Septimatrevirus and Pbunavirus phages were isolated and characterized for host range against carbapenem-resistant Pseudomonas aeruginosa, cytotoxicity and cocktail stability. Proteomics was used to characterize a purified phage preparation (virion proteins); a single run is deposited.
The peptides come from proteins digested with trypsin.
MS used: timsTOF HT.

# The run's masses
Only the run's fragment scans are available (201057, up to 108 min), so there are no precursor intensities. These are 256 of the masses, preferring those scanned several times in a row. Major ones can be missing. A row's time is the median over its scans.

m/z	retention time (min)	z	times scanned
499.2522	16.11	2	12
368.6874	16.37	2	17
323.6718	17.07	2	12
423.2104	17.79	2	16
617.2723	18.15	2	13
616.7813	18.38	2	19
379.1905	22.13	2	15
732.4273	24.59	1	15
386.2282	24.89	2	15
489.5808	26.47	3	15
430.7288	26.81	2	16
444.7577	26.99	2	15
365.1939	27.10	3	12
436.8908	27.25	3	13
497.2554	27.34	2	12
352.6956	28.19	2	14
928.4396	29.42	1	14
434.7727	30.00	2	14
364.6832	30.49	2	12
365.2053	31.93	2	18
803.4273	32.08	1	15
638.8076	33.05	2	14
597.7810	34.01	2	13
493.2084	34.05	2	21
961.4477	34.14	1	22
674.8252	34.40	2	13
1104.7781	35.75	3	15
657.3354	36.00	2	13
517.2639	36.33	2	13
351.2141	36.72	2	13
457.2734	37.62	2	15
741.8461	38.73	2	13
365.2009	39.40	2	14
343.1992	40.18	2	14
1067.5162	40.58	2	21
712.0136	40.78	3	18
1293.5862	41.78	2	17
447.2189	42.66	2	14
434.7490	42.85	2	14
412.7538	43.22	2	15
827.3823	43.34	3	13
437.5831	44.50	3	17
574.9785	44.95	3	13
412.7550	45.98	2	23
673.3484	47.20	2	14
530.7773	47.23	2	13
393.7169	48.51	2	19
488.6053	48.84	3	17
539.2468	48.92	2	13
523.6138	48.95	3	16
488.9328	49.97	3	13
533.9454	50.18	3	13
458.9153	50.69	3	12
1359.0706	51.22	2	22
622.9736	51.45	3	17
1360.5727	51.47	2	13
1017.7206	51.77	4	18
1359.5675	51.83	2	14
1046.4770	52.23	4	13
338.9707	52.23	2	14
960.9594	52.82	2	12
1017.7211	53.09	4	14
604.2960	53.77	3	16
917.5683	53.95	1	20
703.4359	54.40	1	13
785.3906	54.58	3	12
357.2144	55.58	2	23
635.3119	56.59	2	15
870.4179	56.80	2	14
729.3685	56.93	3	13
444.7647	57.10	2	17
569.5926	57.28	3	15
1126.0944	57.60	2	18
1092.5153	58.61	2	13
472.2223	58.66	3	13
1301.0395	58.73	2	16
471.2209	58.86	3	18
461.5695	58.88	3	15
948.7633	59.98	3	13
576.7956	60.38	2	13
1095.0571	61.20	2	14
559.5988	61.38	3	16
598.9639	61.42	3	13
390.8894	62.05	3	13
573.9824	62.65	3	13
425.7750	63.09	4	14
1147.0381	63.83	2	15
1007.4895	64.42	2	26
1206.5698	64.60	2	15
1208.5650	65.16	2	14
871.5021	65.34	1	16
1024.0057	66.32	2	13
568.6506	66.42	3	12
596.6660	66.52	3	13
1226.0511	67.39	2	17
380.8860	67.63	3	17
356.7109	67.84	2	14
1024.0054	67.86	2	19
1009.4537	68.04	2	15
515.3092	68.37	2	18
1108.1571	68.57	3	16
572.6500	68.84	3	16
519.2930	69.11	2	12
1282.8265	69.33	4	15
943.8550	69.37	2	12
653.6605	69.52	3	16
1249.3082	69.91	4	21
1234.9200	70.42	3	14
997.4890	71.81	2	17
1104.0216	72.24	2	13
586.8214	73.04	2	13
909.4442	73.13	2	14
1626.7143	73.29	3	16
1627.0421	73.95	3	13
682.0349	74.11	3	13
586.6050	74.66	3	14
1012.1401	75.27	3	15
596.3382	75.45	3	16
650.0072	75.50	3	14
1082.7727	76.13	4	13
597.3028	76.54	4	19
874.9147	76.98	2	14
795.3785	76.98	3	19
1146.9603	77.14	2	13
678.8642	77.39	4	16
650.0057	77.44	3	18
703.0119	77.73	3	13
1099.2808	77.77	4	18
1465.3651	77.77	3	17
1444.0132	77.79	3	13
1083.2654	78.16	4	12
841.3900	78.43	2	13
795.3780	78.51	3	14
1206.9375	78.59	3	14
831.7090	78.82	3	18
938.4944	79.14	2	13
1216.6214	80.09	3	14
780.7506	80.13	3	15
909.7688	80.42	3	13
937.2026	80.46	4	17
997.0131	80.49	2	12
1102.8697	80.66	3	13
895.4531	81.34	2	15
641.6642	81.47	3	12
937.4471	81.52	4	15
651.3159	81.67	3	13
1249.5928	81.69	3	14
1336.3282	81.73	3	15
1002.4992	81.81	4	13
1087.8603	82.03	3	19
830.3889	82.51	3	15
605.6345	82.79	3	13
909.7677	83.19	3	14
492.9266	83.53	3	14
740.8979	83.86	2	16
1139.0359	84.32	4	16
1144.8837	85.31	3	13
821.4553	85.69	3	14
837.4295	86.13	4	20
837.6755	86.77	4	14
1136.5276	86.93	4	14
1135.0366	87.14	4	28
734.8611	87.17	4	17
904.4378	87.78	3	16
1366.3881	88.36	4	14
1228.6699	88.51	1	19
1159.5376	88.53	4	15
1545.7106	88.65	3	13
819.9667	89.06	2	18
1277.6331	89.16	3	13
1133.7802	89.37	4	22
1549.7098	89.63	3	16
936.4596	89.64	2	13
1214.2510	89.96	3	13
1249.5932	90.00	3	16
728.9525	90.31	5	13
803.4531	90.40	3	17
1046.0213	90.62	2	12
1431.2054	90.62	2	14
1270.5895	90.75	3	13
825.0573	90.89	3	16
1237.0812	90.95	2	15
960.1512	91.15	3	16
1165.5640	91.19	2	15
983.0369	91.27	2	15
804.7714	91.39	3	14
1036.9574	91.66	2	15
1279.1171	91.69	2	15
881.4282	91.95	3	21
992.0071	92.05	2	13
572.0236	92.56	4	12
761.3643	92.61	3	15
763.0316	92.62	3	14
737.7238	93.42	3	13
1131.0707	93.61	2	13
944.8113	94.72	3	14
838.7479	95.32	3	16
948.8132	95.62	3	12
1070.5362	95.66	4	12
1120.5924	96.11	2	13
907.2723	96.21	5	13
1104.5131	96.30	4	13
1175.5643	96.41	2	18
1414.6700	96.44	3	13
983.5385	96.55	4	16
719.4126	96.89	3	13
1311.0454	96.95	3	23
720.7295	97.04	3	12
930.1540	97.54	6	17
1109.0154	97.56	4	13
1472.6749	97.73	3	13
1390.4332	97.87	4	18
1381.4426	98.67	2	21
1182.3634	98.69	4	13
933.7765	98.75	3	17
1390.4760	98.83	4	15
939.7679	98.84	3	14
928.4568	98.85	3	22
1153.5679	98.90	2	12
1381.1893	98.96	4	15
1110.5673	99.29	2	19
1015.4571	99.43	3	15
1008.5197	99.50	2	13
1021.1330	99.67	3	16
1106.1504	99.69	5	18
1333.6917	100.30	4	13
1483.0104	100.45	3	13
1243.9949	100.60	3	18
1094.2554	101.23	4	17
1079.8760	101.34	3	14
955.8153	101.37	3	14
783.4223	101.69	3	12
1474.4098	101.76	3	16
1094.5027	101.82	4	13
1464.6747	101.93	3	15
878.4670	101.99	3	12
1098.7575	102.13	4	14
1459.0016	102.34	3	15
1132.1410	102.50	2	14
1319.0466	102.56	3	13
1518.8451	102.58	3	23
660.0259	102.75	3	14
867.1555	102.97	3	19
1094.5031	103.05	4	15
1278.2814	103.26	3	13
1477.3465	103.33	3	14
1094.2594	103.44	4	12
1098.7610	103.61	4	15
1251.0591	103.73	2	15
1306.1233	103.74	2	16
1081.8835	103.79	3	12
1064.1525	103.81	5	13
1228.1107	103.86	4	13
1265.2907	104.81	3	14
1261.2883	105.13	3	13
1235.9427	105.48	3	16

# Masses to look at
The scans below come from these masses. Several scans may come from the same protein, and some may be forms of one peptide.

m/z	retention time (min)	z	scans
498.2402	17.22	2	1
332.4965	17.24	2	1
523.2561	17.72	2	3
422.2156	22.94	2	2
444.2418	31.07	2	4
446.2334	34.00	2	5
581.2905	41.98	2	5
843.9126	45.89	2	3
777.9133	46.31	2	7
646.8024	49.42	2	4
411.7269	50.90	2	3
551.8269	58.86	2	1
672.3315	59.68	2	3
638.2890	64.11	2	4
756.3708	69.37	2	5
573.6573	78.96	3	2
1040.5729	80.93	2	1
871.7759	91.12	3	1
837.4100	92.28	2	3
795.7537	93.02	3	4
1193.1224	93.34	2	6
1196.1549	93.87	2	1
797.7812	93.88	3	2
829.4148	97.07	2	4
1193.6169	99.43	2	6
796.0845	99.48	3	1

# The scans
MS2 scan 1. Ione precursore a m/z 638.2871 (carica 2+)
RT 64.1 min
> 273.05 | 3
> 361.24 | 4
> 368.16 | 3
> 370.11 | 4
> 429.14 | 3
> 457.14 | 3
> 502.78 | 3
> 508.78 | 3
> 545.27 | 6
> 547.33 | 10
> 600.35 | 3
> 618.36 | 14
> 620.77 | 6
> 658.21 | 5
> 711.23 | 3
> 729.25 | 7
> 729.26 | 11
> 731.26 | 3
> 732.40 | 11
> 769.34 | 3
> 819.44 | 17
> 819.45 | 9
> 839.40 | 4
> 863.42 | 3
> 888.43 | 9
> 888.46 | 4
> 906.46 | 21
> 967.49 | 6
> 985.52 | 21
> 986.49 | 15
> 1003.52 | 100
Ion assignments: 361.24 -> y3, 547.33 -> y4, 618.36 -> y5, 732.40 -> y6, 819.44 -> y7, 906.46 -> y8, 1003.52 -> y9, 273.05 -> b2, 370.11 -> b3, 457.14 -> b4, 658.21 -> b6, 729.25 -> b7, 600.35 -> y5-H2O, 888.46 -> y8-H2O, 985.52 -> y9-H2O, 986.49 -> y9-NH3, 711.23 -> b7-H2O, 429.14 -> a4
Possible sequences:
1. C[+39.9949]EPSSNAWTLK (prob. 75%)

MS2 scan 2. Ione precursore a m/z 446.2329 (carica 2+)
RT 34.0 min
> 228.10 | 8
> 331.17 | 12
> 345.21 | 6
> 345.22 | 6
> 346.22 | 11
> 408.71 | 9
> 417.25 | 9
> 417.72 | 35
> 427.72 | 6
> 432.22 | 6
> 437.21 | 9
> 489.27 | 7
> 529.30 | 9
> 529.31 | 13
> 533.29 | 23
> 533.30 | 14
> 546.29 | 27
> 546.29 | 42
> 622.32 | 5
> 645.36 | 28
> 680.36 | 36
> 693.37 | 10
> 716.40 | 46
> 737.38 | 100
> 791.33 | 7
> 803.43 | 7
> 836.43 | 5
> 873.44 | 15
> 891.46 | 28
Ion assignments: 345.22 -> y3, 533.29 -> y5, 680.36 -> y6, 737.38 -> y7, 417.72 -> y8^2, 891.46 -> precursor
Possible sequences:
1. GPGFSTPTK (prob. 95%)

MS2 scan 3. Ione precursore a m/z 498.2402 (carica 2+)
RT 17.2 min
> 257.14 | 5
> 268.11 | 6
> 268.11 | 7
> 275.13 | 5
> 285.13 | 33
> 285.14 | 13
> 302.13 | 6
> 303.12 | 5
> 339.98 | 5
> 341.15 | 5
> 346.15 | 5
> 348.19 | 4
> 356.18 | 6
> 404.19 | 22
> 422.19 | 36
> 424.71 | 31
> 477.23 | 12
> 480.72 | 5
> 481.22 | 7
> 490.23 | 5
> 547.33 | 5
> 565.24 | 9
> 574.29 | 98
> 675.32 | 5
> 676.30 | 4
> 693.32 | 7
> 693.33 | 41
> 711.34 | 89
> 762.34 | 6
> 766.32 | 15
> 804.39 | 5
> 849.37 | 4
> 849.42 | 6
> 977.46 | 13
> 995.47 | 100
Ion assignments: 348.19 -> y3, 477.23 -> y4, 574.29 -> y5, 711.34 -> y6, 356.18 -> y6^2, 424.71 -> y7^2, 285.13 -> b2, 422.19 -> b3, 762.34 -> b6, 849.37 -> b7, 693.33 -> y6-H2O, 404.19 -> b3-H2O, 257.14 -> a2, 995.47 -> precursor, 275.13 -> int(HH), 341.15 -> int(PEN)
Possible sequences:
1. FHHPENSK (prob. 99%)
Source protein: Phage protein (A0A6M4B7D0, Pseudomonas phage Epa15)

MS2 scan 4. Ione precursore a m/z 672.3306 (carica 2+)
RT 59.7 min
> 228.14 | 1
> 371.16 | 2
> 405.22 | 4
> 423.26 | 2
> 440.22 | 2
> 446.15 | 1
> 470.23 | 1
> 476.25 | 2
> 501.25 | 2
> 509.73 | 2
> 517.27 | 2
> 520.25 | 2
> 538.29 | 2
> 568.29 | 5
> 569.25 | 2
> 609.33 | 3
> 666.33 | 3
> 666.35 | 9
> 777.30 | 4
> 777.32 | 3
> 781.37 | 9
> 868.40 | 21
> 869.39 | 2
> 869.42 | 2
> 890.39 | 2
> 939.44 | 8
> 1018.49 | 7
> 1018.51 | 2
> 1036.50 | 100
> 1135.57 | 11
Ion assignments: 423.26 -> y3, 538.29 -> y4, 609.33 -> y5, 666.35 -> y6, 781.37 -> y7, 868.40 -> y8, 939.44 -> y9, 470.23 -> y9^2, 1036.50 -> y10, 1135.57 -> y11, 568.29 -> y11^2, 405.22 -> b4, 476.25 -> b5, 1018.49 -> y10-H2O, 371.16 -> int(PASD)
Possible sequences:
1. [-17.0265]-QPVPASDGADYLK (prob. 99%)

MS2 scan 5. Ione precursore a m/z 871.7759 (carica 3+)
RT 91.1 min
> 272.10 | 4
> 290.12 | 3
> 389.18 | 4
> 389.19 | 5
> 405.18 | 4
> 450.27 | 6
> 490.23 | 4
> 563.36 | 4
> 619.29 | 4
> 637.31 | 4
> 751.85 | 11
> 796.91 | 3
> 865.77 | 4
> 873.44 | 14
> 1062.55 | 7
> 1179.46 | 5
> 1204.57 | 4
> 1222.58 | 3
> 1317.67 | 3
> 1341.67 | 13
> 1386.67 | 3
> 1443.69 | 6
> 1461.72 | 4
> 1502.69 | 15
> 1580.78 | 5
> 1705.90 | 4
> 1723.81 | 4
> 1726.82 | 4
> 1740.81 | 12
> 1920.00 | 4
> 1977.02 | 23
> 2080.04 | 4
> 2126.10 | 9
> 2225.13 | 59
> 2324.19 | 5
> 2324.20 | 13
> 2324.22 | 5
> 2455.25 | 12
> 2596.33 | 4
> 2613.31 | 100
Ion assignments: 796.91 -> y14^2, 1705.90 -> y15, 1920.00 -> y17, 1977.02 -> y18, 1062.55 -> y19^2, 2225.13 -> y20, 2324.20 -> y21, 2455.25 -> y22, 290.12 -> b3, 389.19 -> b4, 490.23 -> b5, 637.31 -> b6, 1726.82 -> b16, 272.10 -> b3-H2O, 619.29 -> b6-H2O, 865.77 -> precursor-H2O^3, 2613.31 -> precursor
Possible sequences:
1. GTMVTFGDVLFDLDKSDLKPGAMR (prob. 90%)

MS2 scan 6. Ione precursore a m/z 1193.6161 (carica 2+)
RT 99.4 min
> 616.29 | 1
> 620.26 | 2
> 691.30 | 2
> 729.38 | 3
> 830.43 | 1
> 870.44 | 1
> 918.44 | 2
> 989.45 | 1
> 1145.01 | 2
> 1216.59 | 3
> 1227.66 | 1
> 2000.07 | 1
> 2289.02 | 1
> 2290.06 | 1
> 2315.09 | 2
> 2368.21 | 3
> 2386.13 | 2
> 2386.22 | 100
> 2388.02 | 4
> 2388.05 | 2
Ion assignments: 620.26 -> y5, 691.30 -> y6, 918.44 -> y9, 989.45 -> y10, 1216.59 -> y13, 2000.07 -> y22, 616.29 -> b7, 729.38 -> b8, 830.43 -> b9, 1227.66 -> b14, 2386.22 -> precursor
Possible sequences:
1. N[+0.9840]SAITGAITGGLLGGLAGGLASDENR (prob. 75%)

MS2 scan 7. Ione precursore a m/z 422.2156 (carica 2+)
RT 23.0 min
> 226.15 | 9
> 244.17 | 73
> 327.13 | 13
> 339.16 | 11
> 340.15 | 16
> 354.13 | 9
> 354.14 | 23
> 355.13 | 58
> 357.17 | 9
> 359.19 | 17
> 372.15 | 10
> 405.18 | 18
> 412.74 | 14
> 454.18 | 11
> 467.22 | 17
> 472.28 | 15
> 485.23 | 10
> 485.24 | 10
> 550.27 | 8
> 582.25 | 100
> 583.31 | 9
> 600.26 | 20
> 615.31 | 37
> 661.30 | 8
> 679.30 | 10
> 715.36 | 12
Ion assignments: 244.17 -> y2, 359.19 -> y3, 472.28 -> y4, 715.36 -> y7, 372.15 -> b4, 485.23 -> b5, 600.26 -> b6, 226.15 -> y2-H2O, 354.14 -> b4-H2O, 355.13 -> b4-NH3, 467.22 -> b5-H2O, 582.25 -> b6-H2O, 679.30 -> b7-H2O
Possible sequences:
1. QGEGIDPK (prob. 45%)
2. GQEGIDPK (prob. 30%)
The peaks leave doubt about the order of one residue pair.

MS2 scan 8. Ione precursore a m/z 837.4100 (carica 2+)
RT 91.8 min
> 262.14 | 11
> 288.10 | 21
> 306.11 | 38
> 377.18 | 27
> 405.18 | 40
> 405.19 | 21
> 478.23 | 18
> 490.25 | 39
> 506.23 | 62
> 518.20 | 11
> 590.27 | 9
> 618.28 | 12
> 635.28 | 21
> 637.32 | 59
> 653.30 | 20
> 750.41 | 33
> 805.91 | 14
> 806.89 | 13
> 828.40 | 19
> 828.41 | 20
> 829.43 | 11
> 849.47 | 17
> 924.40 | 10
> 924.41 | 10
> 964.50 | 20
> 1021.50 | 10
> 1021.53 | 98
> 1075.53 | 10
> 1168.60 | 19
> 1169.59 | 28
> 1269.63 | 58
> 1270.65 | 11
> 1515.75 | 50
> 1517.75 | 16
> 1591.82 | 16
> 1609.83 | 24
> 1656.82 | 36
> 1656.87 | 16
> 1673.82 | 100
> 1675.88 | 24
Ion assignments: 262.14 -> y2, 490.25 -> y4, 637.32 -> y5, 750.41 -> y6, 849.47 -> y7, 964.50 -> y8, 1021.53 -> y9, 1168.60 -> y10, 1269.63 -> y11, 1515.75 -> y13, 306.11 -> b3, 405.18 -> b4, 506.23 -> b5, 653.30 -> b6, 924.41 -> b9, 288.10 -> b3-H2O, 635.28 -> b6-H2O, 478.23 -> a5, 828.40 -> precursor-H2O^2, 1673.82 -> precursor
Possible sequences:
1. GTM[+15.9949]VTFGDVLFDLDK (prob. 99%)

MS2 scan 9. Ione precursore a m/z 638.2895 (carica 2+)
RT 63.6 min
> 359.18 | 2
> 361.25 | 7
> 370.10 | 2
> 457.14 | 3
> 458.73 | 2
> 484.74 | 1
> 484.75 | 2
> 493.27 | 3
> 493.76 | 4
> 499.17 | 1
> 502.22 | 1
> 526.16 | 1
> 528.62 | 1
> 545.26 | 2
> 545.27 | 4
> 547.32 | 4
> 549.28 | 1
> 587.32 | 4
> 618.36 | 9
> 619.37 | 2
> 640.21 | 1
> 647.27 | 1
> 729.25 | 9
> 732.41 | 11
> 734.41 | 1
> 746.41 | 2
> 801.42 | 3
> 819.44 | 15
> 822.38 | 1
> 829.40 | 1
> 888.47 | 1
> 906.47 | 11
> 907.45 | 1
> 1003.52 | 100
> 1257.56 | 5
Ion assignments: 361.25 -> y3, 547.32 -> y4, 618.36 -> y5, 732.41 -> y6, 819.44 -> y7, 906.47 -> y8, 1003.52 -> y9, 370.10 -> b3, 457.14 -> b4, 729.25 -> b7, 801.42 -> y7-H2O, 888.47 -> y8-H2O, 493.27 -> y9-H2O^2, 493.76 -> y9-NH3^2, 526.16 -> b5-H2O, 640.21 -> b6-H2O
Possible sequences:
1. C[+39.9949]EPSSNAWTLK (prob. 75%)

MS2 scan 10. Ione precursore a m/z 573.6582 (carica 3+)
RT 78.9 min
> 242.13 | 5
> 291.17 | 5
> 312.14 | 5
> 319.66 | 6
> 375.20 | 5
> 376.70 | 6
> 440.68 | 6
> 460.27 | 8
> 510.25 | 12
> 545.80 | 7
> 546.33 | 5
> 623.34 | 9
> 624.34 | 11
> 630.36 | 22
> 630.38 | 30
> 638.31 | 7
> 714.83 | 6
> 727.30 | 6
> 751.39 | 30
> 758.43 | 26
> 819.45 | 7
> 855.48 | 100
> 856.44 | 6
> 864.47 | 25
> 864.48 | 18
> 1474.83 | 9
Ion assignments: 460.27 -> y3, 630.38 -> y5, 758.43 -> y6, 855.48 -> y7, 1474.83 -> y13, 510.25 -> b5, 623.34 -> b6, 751.39 -> b7, 864.48 -> b8, 630.36 -> b12^2
Possible sequences:
1. IMGHAIQLPQGLWVR (prob. 99%)

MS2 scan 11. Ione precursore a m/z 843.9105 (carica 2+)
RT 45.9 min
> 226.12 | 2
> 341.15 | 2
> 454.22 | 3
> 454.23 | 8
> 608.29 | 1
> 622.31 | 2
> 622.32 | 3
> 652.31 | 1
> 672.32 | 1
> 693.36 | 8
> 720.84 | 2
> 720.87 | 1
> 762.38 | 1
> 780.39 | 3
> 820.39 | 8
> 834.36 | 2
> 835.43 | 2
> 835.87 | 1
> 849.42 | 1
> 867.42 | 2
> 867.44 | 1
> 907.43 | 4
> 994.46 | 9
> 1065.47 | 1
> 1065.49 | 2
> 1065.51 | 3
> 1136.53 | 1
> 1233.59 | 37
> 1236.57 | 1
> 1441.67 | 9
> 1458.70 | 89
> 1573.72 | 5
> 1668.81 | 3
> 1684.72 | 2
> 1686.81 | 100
Ion assignments: 652.31 -> y6, 820.39 -> y8, 907.43 -> y9, 454.22 -> y9^2, 994.46 -> y10, 1065.49 -> y11, 1136.53 -> y12, 1233.59 -> y13, 1458.70 -> y15, 1573.72 -> y16, 454.23 -> b4, 622.32 -> b6, 693.36 -> b7, 780.39 -> b8, 867.42 -> b9, 1236.57 -> b14, 608.29 -> y13-H2O^2, 672.32 -> y14-H2O^2, 1441.67 -> y15-NH3, 720.84 -> y15-H2O^2, 762.38 -> b8-H2O, 849.42 -> b9-H2O, 1686.81 -> precursor
Possible sequences:
1. LDPQPAASSPAGSGFER (prob. 99%)

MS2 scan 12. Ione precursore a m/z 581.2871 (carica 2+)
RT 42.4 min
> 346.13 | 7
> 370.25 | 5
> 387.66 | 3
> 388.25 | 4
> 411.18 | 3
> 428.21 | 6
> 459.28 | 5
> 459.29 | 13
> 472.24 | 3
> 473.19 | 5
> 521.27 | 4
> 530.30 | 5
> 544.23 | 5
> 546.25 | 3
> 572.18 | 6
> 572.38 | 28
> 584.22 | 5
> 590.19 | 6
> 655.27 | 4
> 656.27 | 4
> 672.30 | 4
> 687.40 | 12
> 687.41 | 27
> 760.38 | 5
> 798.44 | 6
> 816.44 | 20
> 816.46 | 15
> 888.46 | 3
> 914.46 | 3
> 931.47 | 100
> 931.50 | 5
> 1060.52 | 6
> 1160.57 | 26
Ion assignments: 388.25 -> y3, 459.29 -> y4, 572.38 -> y5, 687.41 -> y6, 816.44 -> y7, 931.47 -> y8, 1060.52 -> y9, 346.13 -> b3, 590.19 -> b5, 798.44 -> y7-H2O, 914.46 -> y8-NH3, 572.18 -> b5-H2O, 428.21 -> int(DLAQ), 473.19 -> int(DEDL)
Possible sequences:
1. TEDEDLAQIK (prob. 99%)

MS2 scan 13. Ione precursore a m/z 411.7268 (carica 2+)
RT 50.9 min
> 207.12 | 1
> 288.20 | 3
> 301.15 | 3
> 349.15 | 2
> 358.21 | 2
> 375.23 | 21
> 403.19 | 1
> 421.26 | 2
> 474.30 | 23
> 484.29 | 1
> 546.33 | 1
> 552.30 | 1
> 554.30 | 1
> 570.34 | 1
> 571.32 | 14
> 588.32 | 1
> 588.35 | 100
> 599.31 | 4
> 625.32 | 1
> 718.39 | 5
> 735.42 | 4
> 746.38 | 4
Ion assignments: 288.20 -> y2, 375.23 -> y3, 474.30 -> y4, 588.35 -> y5, 735.42 -> y6, 349.15 -> b3, 358.21 -> y3-NH3, 571.32 -> y5-NH3, 718.39 -> y6-NH3, 301.15 -> int(NVS)
Possible sequences:
1. SFNVSLR (prob. 99%)

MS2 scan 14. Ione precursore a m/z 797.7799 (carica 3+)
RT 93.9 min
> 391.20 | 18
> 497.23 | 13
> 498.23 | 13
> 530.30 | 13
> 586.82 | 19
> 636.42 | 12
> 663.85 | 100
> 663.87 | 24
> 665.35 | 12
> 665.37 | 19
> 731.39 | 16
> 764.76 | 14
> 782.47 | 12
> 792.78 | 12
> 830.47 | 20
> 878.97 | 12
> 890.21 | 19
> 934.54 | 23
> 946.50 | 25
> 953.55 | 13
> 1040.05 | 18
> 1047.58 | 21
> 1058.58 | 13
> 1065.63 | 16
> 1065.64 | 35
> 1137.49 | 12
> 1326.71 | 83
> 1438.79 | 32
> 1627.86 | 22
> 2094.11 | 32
Ion assignments: 391.20 -> y3, 731.39 -> y6, 830.47 -> y7, 1058.58 -> y9, 586.82 -> y10^2, 1326.71 -> y12, 663.85 -> y12^2, 1627.86 -> y15, 2094.11 -> y19, 1047.58 -> y19^2, 636.42 -> b6, 1065.63 -> b10, 934.54 -> b9-H2O, 497.23 -> int(PGNLD)
Possible sequences:
1. ALLPQLQSTLPGNLDVQVLTDR (prob. 90%)

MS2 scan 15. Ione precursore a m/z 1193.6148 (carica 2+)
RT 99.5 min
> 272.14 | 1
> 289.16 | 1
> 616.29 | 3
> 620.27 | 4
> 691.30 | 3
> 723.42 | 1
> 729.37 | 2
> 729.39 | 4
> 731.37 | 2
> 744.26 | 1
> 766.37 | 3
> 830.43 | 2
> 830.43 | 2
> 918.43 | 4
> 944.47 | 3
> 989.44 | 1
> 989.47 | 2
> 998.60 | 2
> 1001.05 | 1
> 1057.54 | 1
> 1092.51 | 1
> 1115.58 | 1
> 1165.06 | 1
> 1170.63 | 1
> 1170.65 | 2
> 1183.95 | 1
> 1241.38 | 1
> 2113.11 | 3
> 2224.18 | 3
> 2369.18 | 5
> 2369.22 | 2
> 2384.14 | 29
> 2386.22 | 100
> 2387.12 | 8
Ion assignments: 289.16 -> y2, 620.27 -> y5, 691.30 -> y6, 918.43 -> y9, 989.47 -> y10, 2113.11 -> y23, 616.29 -> b7, 729.39 -> b8, 830.43 -> b9, 944.47 -> b11, 1057.54 -> b12, 1170.65 -> b13, 272.14 -> y2-NH3, 2386.22 -> precursor
Possible sequences:
1. N[+0.9840]SAITGAITGGLLGGLAGGLASDENR (prob. 85%)

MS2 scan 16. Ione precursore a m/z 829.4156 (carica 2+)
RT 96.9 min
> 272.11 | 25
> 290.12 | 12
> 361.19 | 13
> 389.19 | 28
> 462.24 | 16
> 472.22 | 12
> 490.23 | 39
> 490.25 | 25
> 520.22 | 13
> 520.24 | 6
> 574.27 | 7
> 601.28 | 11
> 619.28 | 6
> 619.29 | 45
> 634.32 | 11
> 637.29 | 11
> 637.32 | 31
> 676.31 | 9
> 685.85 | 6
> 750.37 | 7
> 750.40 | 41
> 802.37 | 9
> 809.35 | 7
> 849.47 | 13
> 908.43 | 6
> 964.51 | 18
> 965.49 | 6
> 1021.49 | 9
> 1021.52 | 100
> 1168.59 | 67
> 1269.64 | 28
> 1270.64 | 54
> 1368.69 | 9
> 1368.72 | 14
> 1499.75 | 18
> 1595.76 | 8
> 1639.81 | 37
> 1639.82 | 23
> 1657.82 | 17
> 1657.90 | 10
Against scan 8, the neutral mass is about 15.99 Da lighter. Shared peaks include scan 8's y4, y5, y6, y7, y8, y9 and y11. Shifted by that mass: scan 8's b3 to 290.12, b4 to 389.19, b5 to 490.23, b9 to 908.43, y13 to 1499.75.
Ion assignments: 490.25 -> y4, 637.32 -> y5, 750.40 -> y6, 849.47 -> y7, 964.51 -> y8, 1021.52 -> y9, 1269.64 -> y11, 1368.69 -> y12, 1499.75 -> y13, 750.37 -> y13^2, 290.12 -> b3, 389.19 -> b4, 490.23 -> b5, 637.29 -> b6, 809.35 -> b8, 908.43 -> b9, 1021.49 -> b10, 1168.59 -> b11, 272.11 -> b3-H2O, 472.22 -> b5-H2O, 619.29 -> b6-H2O, 676.31 -> b7-H2O, 361.19 -> a4, 462.24 -> a5, 1657.82 -> precursor
Possible sequences:
1. GTMVTFGDVLFDLDK (prob. 99%)

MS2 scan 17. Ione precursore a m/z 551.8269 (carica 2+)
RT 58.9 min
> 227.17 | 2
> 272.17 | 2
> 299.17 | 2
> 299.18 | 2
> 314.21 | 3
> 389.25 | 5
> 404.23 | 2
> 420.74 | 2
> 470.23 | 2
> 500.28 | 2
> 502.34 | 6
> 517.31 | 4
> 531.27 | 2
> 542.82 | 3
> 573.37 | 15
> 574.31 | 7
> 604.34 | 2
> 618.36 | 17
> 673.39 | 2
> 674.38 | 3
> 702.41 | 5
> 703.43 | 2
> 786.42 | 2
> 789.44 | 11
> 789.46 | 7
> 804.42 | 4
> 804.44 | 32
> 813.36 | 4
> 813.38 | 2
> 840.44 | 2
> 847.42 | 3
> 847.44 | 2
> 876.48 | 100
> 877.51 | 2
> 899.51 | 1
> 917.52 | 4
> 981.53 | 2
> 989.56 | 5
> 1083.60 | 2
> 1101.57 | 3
Ion assignments: 389.25 -> y3, 502.34 -> y4, 573.37 -> y5, 702.41 -> y6, 789.44 -> y7, 876.48 -> y8, 989.56 -> y9, 227.17 -> b2, 314.21 -> b3, 542.82 -> precursor-H2O^2
Possible sequences:
1. LISSEALTLR (prob. 99%)

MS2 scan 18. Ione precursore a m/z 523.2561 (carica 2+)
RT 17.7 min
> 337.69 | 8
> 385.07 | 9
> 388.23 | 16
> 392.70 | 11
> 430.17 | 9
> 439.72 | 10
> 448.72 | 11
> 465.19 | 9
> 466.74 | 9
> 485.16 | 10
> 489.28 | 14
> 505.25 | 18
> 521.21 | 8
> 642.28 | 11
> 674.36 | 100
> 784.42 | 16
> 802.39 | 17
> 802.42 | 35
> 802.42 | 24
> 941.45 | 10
Ion assignments: 388.23 -> y3, 489.28 -> y4, 674.36 -> y6, 337.69 -> y6^2, 802.42 -> y7, 784.42 -> y7-H2O, 392.70 -> y7-H2O^2
Possible sequences:
1. NEQGQTVNR (prob. 80%)

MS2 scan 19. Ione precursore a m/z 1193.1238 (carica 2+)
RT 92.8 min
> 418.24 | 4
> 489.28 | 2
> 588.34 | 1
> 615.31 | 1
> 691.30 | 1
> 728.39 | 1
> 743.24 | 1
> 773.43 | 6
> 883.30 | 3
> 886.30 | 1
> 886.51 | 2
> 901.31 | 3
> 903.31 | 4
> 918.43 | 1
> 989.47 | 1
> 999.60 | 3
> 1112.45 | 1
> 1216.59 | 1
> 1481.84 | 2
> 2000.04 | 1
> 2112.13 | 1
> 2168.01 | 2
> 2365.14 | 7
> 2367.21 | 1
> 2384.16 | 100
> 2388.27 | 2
Compared with scan 15, this peptide measures about 0.98 Da lighter. Recurring here: that scan's y6, y9 and y10. Shifted by that mass: scan 15's b7 to 615.31, b8 to 728.39.
Ion assignments: 691.30 -> y6, 918.43 -> y9, 989.47 -> y10, 1216.59 -> y13, 2000.04 -> y22, 615.31 -> b7, 728.39 -> b8
Possible sequences:
1. NSAITGAITGGLLGGLAGGLASDENR (prob. 90%)

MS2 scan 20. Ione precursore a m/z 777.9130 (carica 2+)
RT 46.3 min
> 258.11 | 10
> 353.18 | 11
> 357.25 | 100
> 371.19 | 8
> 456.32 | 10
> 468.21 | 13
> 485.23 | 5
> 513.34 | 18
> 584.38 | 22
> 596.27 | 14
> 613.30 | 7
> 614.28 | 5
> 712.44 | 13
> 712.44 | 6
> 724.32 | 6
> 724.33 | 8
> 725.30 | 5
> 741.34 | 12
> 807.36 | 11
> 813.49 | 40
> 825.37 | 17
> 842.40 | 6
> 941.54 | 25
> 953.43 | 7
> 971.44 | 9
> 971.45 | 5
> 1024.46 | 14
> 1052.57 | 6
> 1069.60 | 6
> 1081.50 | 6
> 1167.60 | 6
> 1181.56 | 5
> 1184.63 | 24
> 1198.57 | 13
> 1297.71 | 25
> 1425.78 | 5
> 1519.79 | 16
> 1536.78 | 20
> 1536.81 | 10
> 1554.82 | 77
Ion assignments: 357.25 -> y3, 456.32 -> y4, 513.34 -> y5, 584.38 -> y6, 712.44 -> y7, 813.49 -> y8, 941.54 -> y9, 1069.60 -> y10, 1184.63 -> y11, 1297.71 -> y12, 1425.78 -> y13, 258.11 -> b2, 371.19 -> b3, 614.28 -> b5, 971.44 -> b8, 1198.57 -> b11, 1052.57 -> y10-NH3, 1167.60 -> y11-NH3, 353.18 -> b3-H2O, 468.21 -> b4-H2O, 596.27 -> b5-H2O, 724.33 -> b6-H2O, 725.30 -> b6-NH3, 825.37 -> b7-H2O, 953.43 -> b8-H2O, 1024.46 -> b9-H2O, 1081.50 -> b10-H2O, 1181.56 -> b11-NH3, 1554.82 -> precursor, 485.23 -> int(QLDQ)
Possible sequences:
1. EQLDQQTQAGVPLK (prob. 99%)

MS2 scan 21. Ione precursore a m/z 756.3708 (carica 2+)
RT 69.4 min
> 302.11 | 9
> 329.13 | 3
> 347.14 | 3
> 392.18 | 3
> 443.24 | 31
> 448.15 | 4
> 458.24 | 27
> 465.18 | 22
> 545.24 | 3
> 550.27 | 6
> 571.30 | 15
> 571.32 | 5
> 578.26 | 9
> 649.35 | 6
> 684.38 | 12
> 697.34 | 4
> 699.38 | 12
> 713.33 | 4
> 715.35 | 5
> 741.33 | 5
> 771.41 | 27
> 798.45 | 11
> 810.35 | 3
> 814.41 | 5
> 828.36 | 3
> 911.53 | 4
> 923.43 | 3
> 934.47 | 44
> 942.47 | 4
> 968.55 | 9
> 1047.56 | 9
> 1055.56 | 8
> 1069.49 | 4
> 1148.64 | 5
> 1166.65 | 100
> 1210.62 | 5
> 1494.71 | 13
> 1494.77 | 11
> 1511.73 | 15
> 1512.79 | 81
Ion assignments: 443.24 -> y5, 571.30 -> y6, 684.38 -> y7, 771.41 -> y8, 934.47 -> y9, 1047.56 -> y10, 1210.62 -> y11, 302.11 -> b2, 465.18 -> b3, 578.26 -> b4, 741.33 -> b5, 828.36 -> b6, 1069.49 -> b8, 810.35 -> b6-H2O, 923.43 -> b7-H2O, 550.27 -> a4, 713.33 -> a5, 1511.73 -> precursor, 392.18 -> int(DYL)
Possible sequences:
1. WDYLYSIQPGGGR (prob. 99%)
Likely interfering peptide: AGSMPTGLVQIPNAR (2+, m/z 756.41): 347.14 -> b4, 545.24 -> b6, 715.35 -> b8, 814.41 -> b9, 942.47 -> b10, 1055.56 -> b11

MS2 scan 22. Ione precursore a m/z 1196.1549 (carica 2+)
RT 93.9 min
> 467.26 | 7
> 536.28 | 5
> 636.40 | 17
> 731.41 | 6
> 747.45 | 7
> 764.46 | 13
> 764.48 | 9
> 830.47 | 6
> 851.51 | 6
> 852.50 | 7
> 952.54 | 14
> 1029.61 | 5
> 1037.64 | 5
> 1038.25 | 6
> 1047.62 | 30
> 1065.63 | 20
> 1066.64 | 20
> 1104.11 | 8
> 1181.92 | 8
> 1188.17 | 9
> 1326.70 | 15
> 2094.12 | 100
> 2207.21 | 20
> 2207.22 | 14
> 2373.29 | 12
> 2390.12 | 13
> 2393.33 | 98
The same neutral mass as scan 14, at another charge and at about the same time. The peaks in common include scan 14's b10, y7, y12 and y19.
Ion assignments: 731.41 -> y6, 830.47 -> y7, 1326.70 -> y12, 2094.12 -> y19, 2207.21 -> y20, 1104.11 -> y20^2, 636.40 -> b6, 764.46 -> b7, 851.51 -> b8, 952.54 -> b9, 1065.63 -> b10, 747.45 -> b7-NH3, 1047.62 -> b10-H2O, 467.26 -> int(PQLQ), 1066.64 -> b10 M+1
Possible sequences:
1. ALLPQLQSTLPGNLDVQVLTDR (prob. 90%)

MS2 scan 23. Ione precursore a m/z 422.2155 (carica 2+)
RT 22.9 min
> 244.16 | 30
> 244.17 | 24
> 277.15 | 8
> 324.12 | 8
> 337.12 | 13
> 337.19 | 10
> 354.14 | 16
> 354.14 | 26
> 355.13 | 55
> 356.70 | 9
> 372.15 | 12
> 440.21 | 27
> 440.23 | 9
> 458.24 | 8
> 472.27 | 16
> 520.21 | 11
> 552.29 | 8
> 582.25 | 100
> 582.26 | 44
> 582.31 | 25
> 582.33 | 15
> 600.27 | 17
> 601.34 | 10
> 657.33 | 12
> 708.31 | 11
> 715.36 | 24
Ion assignments: 244.16 -> y2, 472.27 -> y4, 372.15 -> b4, 600.27 -> b6, 354.14 -> b4-H2O, 355.13 -> b4-NH3, 582.25 -> b6-H2O
Possible sequences:
1. GQEGIDPK (prob. 35%)
2. QGEGIDPK (prob. 25%)
The peaks leave doubt about the order of one residue pair.

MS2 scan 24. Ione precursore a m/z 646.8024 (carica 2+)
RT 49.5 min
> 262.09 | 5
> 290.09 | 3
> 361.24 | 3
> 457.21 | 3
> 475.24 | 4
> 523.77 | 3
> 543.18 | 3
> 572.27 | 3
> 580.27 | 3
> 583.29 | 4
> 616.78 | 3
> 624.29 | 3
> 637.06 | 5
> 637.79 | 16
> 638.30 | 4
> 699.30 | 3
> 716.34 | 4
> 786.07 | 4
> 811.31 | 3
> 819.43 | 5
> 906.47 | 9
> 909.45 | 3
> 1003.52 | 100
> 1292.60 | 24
Ion assignments: 361.24 -> y3, 819.43 -> y7, 906.47 -> y8, 1003.52 -> y9, 290.09 -> b2, 543.18 -> b5-H2O, 262.09 -> a2, 637.79 -> precursor-H2O^2, 1292.60 -> precursor
Possible sequences:
1. C[+57.0215]EPSSNAWTLK (prob. 90%)

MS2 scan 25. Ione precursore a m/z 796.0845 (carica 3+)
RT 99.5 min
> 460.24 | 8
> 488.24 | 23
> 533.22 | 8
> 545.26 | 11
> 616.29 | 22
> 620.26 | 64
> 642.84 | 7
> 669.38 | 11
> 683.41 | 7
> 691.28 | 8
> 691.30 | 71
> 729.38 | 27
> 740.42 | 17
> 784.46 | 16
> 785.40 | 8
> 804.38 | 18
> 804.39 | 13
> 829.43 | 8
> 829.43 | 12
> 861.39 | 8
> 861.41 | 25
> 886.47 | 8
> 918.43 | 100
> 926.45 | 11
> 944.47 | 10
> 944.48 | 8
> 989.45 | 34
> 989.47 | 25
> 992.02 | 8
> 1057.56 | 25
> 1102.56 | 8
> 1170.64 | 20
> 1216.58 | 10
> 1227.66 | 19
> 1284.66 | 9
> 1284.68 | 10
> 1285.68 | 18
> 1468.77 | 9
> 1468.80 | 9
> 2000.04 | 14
The same neutral mass as scan 15, at another charge and at about the same time. Shared peaks include scan 15's b8, b11, b12, b13, y5, y6, y9 and y10.
Ion assignments: 533.22 -> y4, 620.26 -> y5, 691.30 -> y6, 804.38 -> y7, 861.41 -> y8, 918.43 -> y9, 989.47 -> y10, 1102.56 -> y11, 1216.58 -> y13, 829.43 -> y18^2, 2000.04 -> y22, 488.24 -> b5, 545.26 -> b6, 616.29 -> b7, 729.38 -> b8, 944.47 -> b11, 1057.56 -> b12, 1170.64 -> b13, 1227.66 -> b14, 1284.68 -> b15, 1468.80 -> b17, 992.02 -> y22-NH3^2, 926.45 -> b11-H2O, 460.24 -> a5
Possible sequences:
1. N[+0.9840]SAITGAITGGLLGGLAGGLASDENR (prob. 98%)

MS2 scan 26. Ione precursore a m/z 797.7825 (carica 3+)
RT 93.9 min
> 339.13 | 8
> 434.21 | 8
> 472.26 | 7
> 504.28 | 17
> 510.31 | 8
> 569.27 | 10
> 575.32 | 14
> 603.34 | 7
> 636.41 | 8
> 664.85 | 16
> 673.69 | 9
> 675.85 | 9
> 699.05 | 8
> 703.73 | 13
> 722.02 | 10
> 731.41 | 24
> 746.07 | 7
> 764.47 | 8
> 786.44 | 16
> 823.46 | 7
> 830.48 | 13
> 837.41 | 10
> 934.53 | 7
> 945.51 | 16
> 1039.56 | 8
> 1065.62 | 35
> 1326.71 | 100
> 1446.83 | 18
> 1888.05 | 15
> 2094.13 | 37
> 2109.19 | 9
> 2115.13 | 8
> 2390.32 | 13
The same precursor as scan 14 and at about the same time. Shared peaks include that scan's b6, b10, y6, y7, y12 and y19.
Ion assignments: 504.28 -> y4, 603.34 -> y5, 731.41 -> y6, 830.48 -> y7, 945.51 -> y8, 1326.71 -> y12, 2094.13 -> y19, 636.41 -> b6, 764.47 -> b7, 1065.62 -> b10, 1446.83 -> b14, 1888.05 -> b18, 934.53 -> b9-H2O
Possible sequences:
1. ALLPQLQSTLPGNLDVQVLTDR (prob. 90%)

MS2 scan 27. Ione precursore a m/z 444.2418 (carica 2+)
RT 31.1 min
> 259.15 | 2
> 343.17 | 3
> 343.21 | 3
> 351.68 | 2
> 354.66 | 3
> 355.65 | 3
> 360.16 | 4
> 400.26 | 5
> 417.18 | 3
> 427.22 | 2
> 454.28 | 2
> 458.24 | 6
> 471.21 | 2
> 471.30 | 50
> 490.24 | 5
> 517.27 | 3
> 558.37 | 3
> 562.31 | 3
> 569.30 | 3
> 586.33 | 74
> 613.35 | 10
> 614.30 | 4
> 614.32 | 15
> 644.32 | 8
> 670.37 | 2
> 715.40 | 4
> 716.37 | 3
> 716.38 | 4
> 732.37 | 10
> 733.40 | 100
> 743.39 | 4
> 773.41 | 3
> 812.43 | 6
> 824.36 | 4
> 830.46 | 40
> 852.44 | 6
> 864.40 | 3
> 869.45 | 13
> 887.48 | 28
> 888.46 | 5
Ion assignments: 400.26 -> y3, 471.30 -> y4, 586.33 -> y5, 733.40 -> y6, 830.46 -> y7, 417.18 -> b4, 644.32 -> b6, 454.28 -> y4-NH3, 569.30 -> y5-NH3, 715.40 -> y6-H2O, 716.37 -> y6-NH3, 812.43 -> y7-H2O, 887.48 -> precursor, 343.17 -> int(DAR)
Possible sequences:
1. GPFDARPK (prob. 99%)

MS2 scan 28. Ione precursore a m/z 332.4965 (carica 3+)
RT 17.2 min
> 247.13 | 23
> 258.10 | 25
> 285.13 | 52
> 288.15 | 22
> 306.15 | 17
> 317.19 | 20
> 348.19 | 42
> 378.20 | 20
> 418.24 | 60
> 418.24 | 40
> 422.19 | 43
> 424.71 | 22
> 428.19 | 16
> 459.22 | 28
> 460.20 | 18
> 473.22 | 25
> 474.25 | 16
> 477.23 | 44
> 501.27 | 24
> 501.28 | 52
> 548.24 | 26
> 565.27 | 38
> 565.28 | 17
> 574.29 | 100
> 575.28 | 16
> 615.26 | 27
Same neutral mass as scan 3, at another charge and at about the same time. Recurring here: scan 3's b2, b3, y3, y4, y5 and y7^2.
Ion assignments: 348.19 -> y3, 477.23 -> y4, 574.29 -> y5, 424.71 -> y7^2, 285.13 -> b2, 422.19 -> b3, 459.22 -> y4-H2O, 460.20 -> y4-NH3
Possible sequences:
1. FHHPENSK (prob. 98%)
Source protein: Phage protein (A0A6M4B7D0, Pseudomonas phage Epa15)

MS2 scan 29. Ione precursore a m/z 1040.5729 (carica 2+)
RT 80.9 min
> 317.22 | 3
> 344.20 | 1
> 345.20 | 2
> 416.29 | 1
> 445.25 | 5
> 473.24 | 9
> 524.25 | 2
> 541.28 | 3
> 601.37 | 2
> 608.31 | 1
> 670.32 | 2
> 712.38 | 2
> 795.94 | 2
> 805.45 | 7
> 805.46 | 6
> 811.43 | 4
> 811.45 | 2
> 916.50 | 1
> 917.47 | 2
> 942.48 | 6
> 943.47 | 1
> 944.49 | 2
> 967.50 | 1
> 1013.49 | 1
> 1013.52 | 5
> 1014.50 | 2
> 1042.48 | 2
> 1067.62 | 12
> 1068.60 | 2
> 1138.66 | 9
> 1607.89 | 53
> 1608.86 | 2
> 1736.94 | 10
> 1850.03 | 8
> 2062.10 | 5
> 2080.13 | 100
Ion assignments: 317.22 -> y3, 416.29 -> y4, 601.37 -> y6, 1067.62 -> y10, 1138.66 -> y11, 1607.89 -> y15, 1736.94 -> y16, 1850.03 -> y17, 344.20 -> b3, 473.24 -> b4, 811.43 -> b7, 942.48 -> b8, 1013.52 -> b9, 795.94 -> y15-NH3^2, 916.50 -> y17-H2O^2, 445.25 -> a4, 2080.13 -> precursor, 541.28 -> int(PQLMA)
Possible sequences:
1. MVLEPQLMAPIQQGQVIGK (prob. 99%)

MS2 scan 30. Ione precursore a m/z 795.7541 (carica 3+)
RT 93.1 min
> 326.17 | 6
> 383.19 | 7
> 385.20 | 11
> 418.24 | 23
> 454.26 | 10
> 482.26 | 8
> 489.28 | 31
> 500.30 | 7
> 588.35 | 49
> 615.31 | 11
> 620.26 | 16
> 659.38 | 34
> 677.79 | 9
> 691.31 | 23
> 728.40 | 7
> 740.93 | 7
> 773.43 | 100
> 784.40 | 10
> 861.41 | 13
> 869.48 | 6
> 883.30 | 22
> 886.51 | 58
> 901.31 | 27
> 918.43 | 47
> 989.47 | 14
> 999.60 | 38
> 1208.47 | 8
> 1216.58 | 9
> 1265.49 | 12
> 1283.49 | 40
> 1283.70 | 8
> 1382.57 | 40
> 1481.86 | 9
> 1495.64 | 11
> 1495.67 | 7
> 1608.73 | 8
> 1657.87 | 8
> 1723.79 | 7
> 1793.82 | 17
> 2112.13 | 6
The same neutral mass as scan 19, at another charge and at about the same time. Recurring here: scan 19's b7, b8, y6, y9, y10 and y13.
Ion assignments: 620.26 -> y5, 691.31 -> y6, 861.41 -> y8, 918.43 -> y9, 989.47 -> y10, 1216.58 -> y13, 1657.87 -> y18, 615.31 -> b7, 728.40 -> b8, 1283.70 -> b15
Possible sequences:
1. NSAITGAITGGLLGGLAGGLASDENR (prob. 90%)

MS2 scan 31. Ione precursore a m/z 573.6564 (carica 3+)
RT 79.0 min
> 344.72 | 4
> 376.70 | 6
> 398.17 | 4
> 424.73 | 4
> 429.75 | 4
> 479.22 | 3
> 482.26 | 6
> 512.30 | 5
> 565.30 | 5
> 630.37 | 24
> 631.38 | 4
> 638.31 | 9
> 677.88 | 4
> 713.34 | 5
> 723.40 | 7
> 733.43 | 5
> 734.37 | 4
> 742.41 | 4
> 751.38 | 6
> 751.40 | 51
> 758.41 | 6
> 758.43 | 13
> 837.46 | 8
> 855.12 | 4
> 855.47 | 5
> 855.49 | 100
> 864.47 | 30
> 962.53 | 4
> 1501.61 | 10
The same precursor as scan 10 and at about the same time. Recurring here: scan 10's b7, b8, y5, y6 and y7.
Ion assignments: 630.37 -> y5, 758.43 -> y6, 855.49 -> y7, 751.40 -> b7, 864.47 -> b8, 723.40 -> b13^2, 734.37 -> b7-NH3, 565.30 -> b11-NH3^2
Possible sequences:
1. IMGHAIQLPQGLWVR (prob. 90%)

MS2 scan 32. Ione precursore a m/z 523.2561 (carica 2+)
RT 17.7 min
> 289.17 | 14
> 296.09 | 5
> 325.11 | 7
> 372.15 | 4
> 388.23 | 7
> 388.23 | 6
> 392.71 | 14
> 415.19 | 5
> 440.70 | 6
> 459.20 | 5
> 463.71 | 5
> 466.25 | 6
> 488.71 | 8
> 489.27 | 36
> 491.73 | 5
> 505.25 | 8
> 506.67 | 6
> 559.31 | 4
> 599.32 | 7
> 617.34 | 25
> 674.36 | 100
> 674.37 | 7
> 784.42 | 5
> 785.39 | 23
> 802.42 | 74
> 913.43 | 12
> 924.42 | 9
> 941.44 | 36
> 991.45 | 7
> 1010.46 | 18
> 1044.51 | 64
Ion assignments: 289.17 -> y2, 388.23 -> y3, 489.27 -> y4, 617.34 -> y5, 674.36 -> y6, 802.42 -> y7, 372.15 -> b3, 599.32 -> y5-H2O, 785.39 -> y7-NH3, 392.71 -> y7-H2O^2, 913.43 -> y8-H2O, 415.19 -> int(QGQT)
Possible sequences:
1. NEQGQTVNR (prob. 99%)

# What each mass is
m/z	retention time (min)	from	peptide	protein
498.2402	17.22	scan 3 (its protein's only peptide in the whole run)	FHHPENSK	Phage protein (A0A6M4B7D0) (rests on one peptide)
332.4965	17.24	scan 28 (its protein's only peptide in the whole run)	FHHPENSK	Phage protein (A0A6M4B7D0) (rests on one peptide)
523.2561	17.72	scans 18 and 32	NEQGQTVNR	-
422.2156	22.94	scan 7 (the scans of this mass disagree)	QGEGIDPK (only a guess)	-
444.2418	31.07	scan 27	GPFDARPK	-
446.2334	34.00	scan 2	GPGFSTPTK	-
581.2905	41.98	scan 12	TEDEDLAQIK	-
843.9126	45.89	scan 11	LDPQPAASSPAGSGFER	-
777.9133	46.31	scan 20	EQLDQQTQAGVPLK	-
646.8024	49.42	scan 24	C[+57.0215]EPSSNAWTLK	-
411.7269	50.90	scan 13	SFNVSLR	-
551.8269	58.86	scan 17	LISSEALTLR	-
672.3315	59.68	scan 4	[-17.0265]-QPVPASDGADYLK	-
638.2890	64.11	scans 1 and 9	C[+39.9949]EPSSNAWTLK (uncertain)	-
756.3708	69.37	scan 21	WDYLYSIQPGGGR	-
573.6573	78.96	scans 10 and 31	IMGHAIQLPQGLWVR	-
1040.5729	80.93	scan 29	MVLEPQLMAPIQQGQVIGK	-
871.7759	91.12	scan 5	GTMVTFGDVLFDLDKSDLKPGAMR	-
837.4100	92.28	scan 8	GTM[+15.9949]VTFGDVLFDLDK	-
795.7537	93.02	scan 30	NSAITGAITGGLLGGLAGGLASDENR	-
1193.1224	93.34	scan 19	NSAITGAITGGLLGGLAGGLASDENR	-
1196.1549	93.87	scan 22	ALLPQLQSTLPGNLDVQVLTDR	-
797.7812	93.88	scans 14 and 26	ALLPQLQSTLPGNLDVQVLTDR	-
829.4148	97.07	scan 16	GTMVTFGDVLFDLDK	-
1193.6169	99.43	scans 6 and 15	N[+0.9840]SAITGAITGGLLGGLAGGLASDENR	-
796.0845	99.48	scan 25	N[+0.9840]SAITGAITGGLLGGLAGGLASDENR	-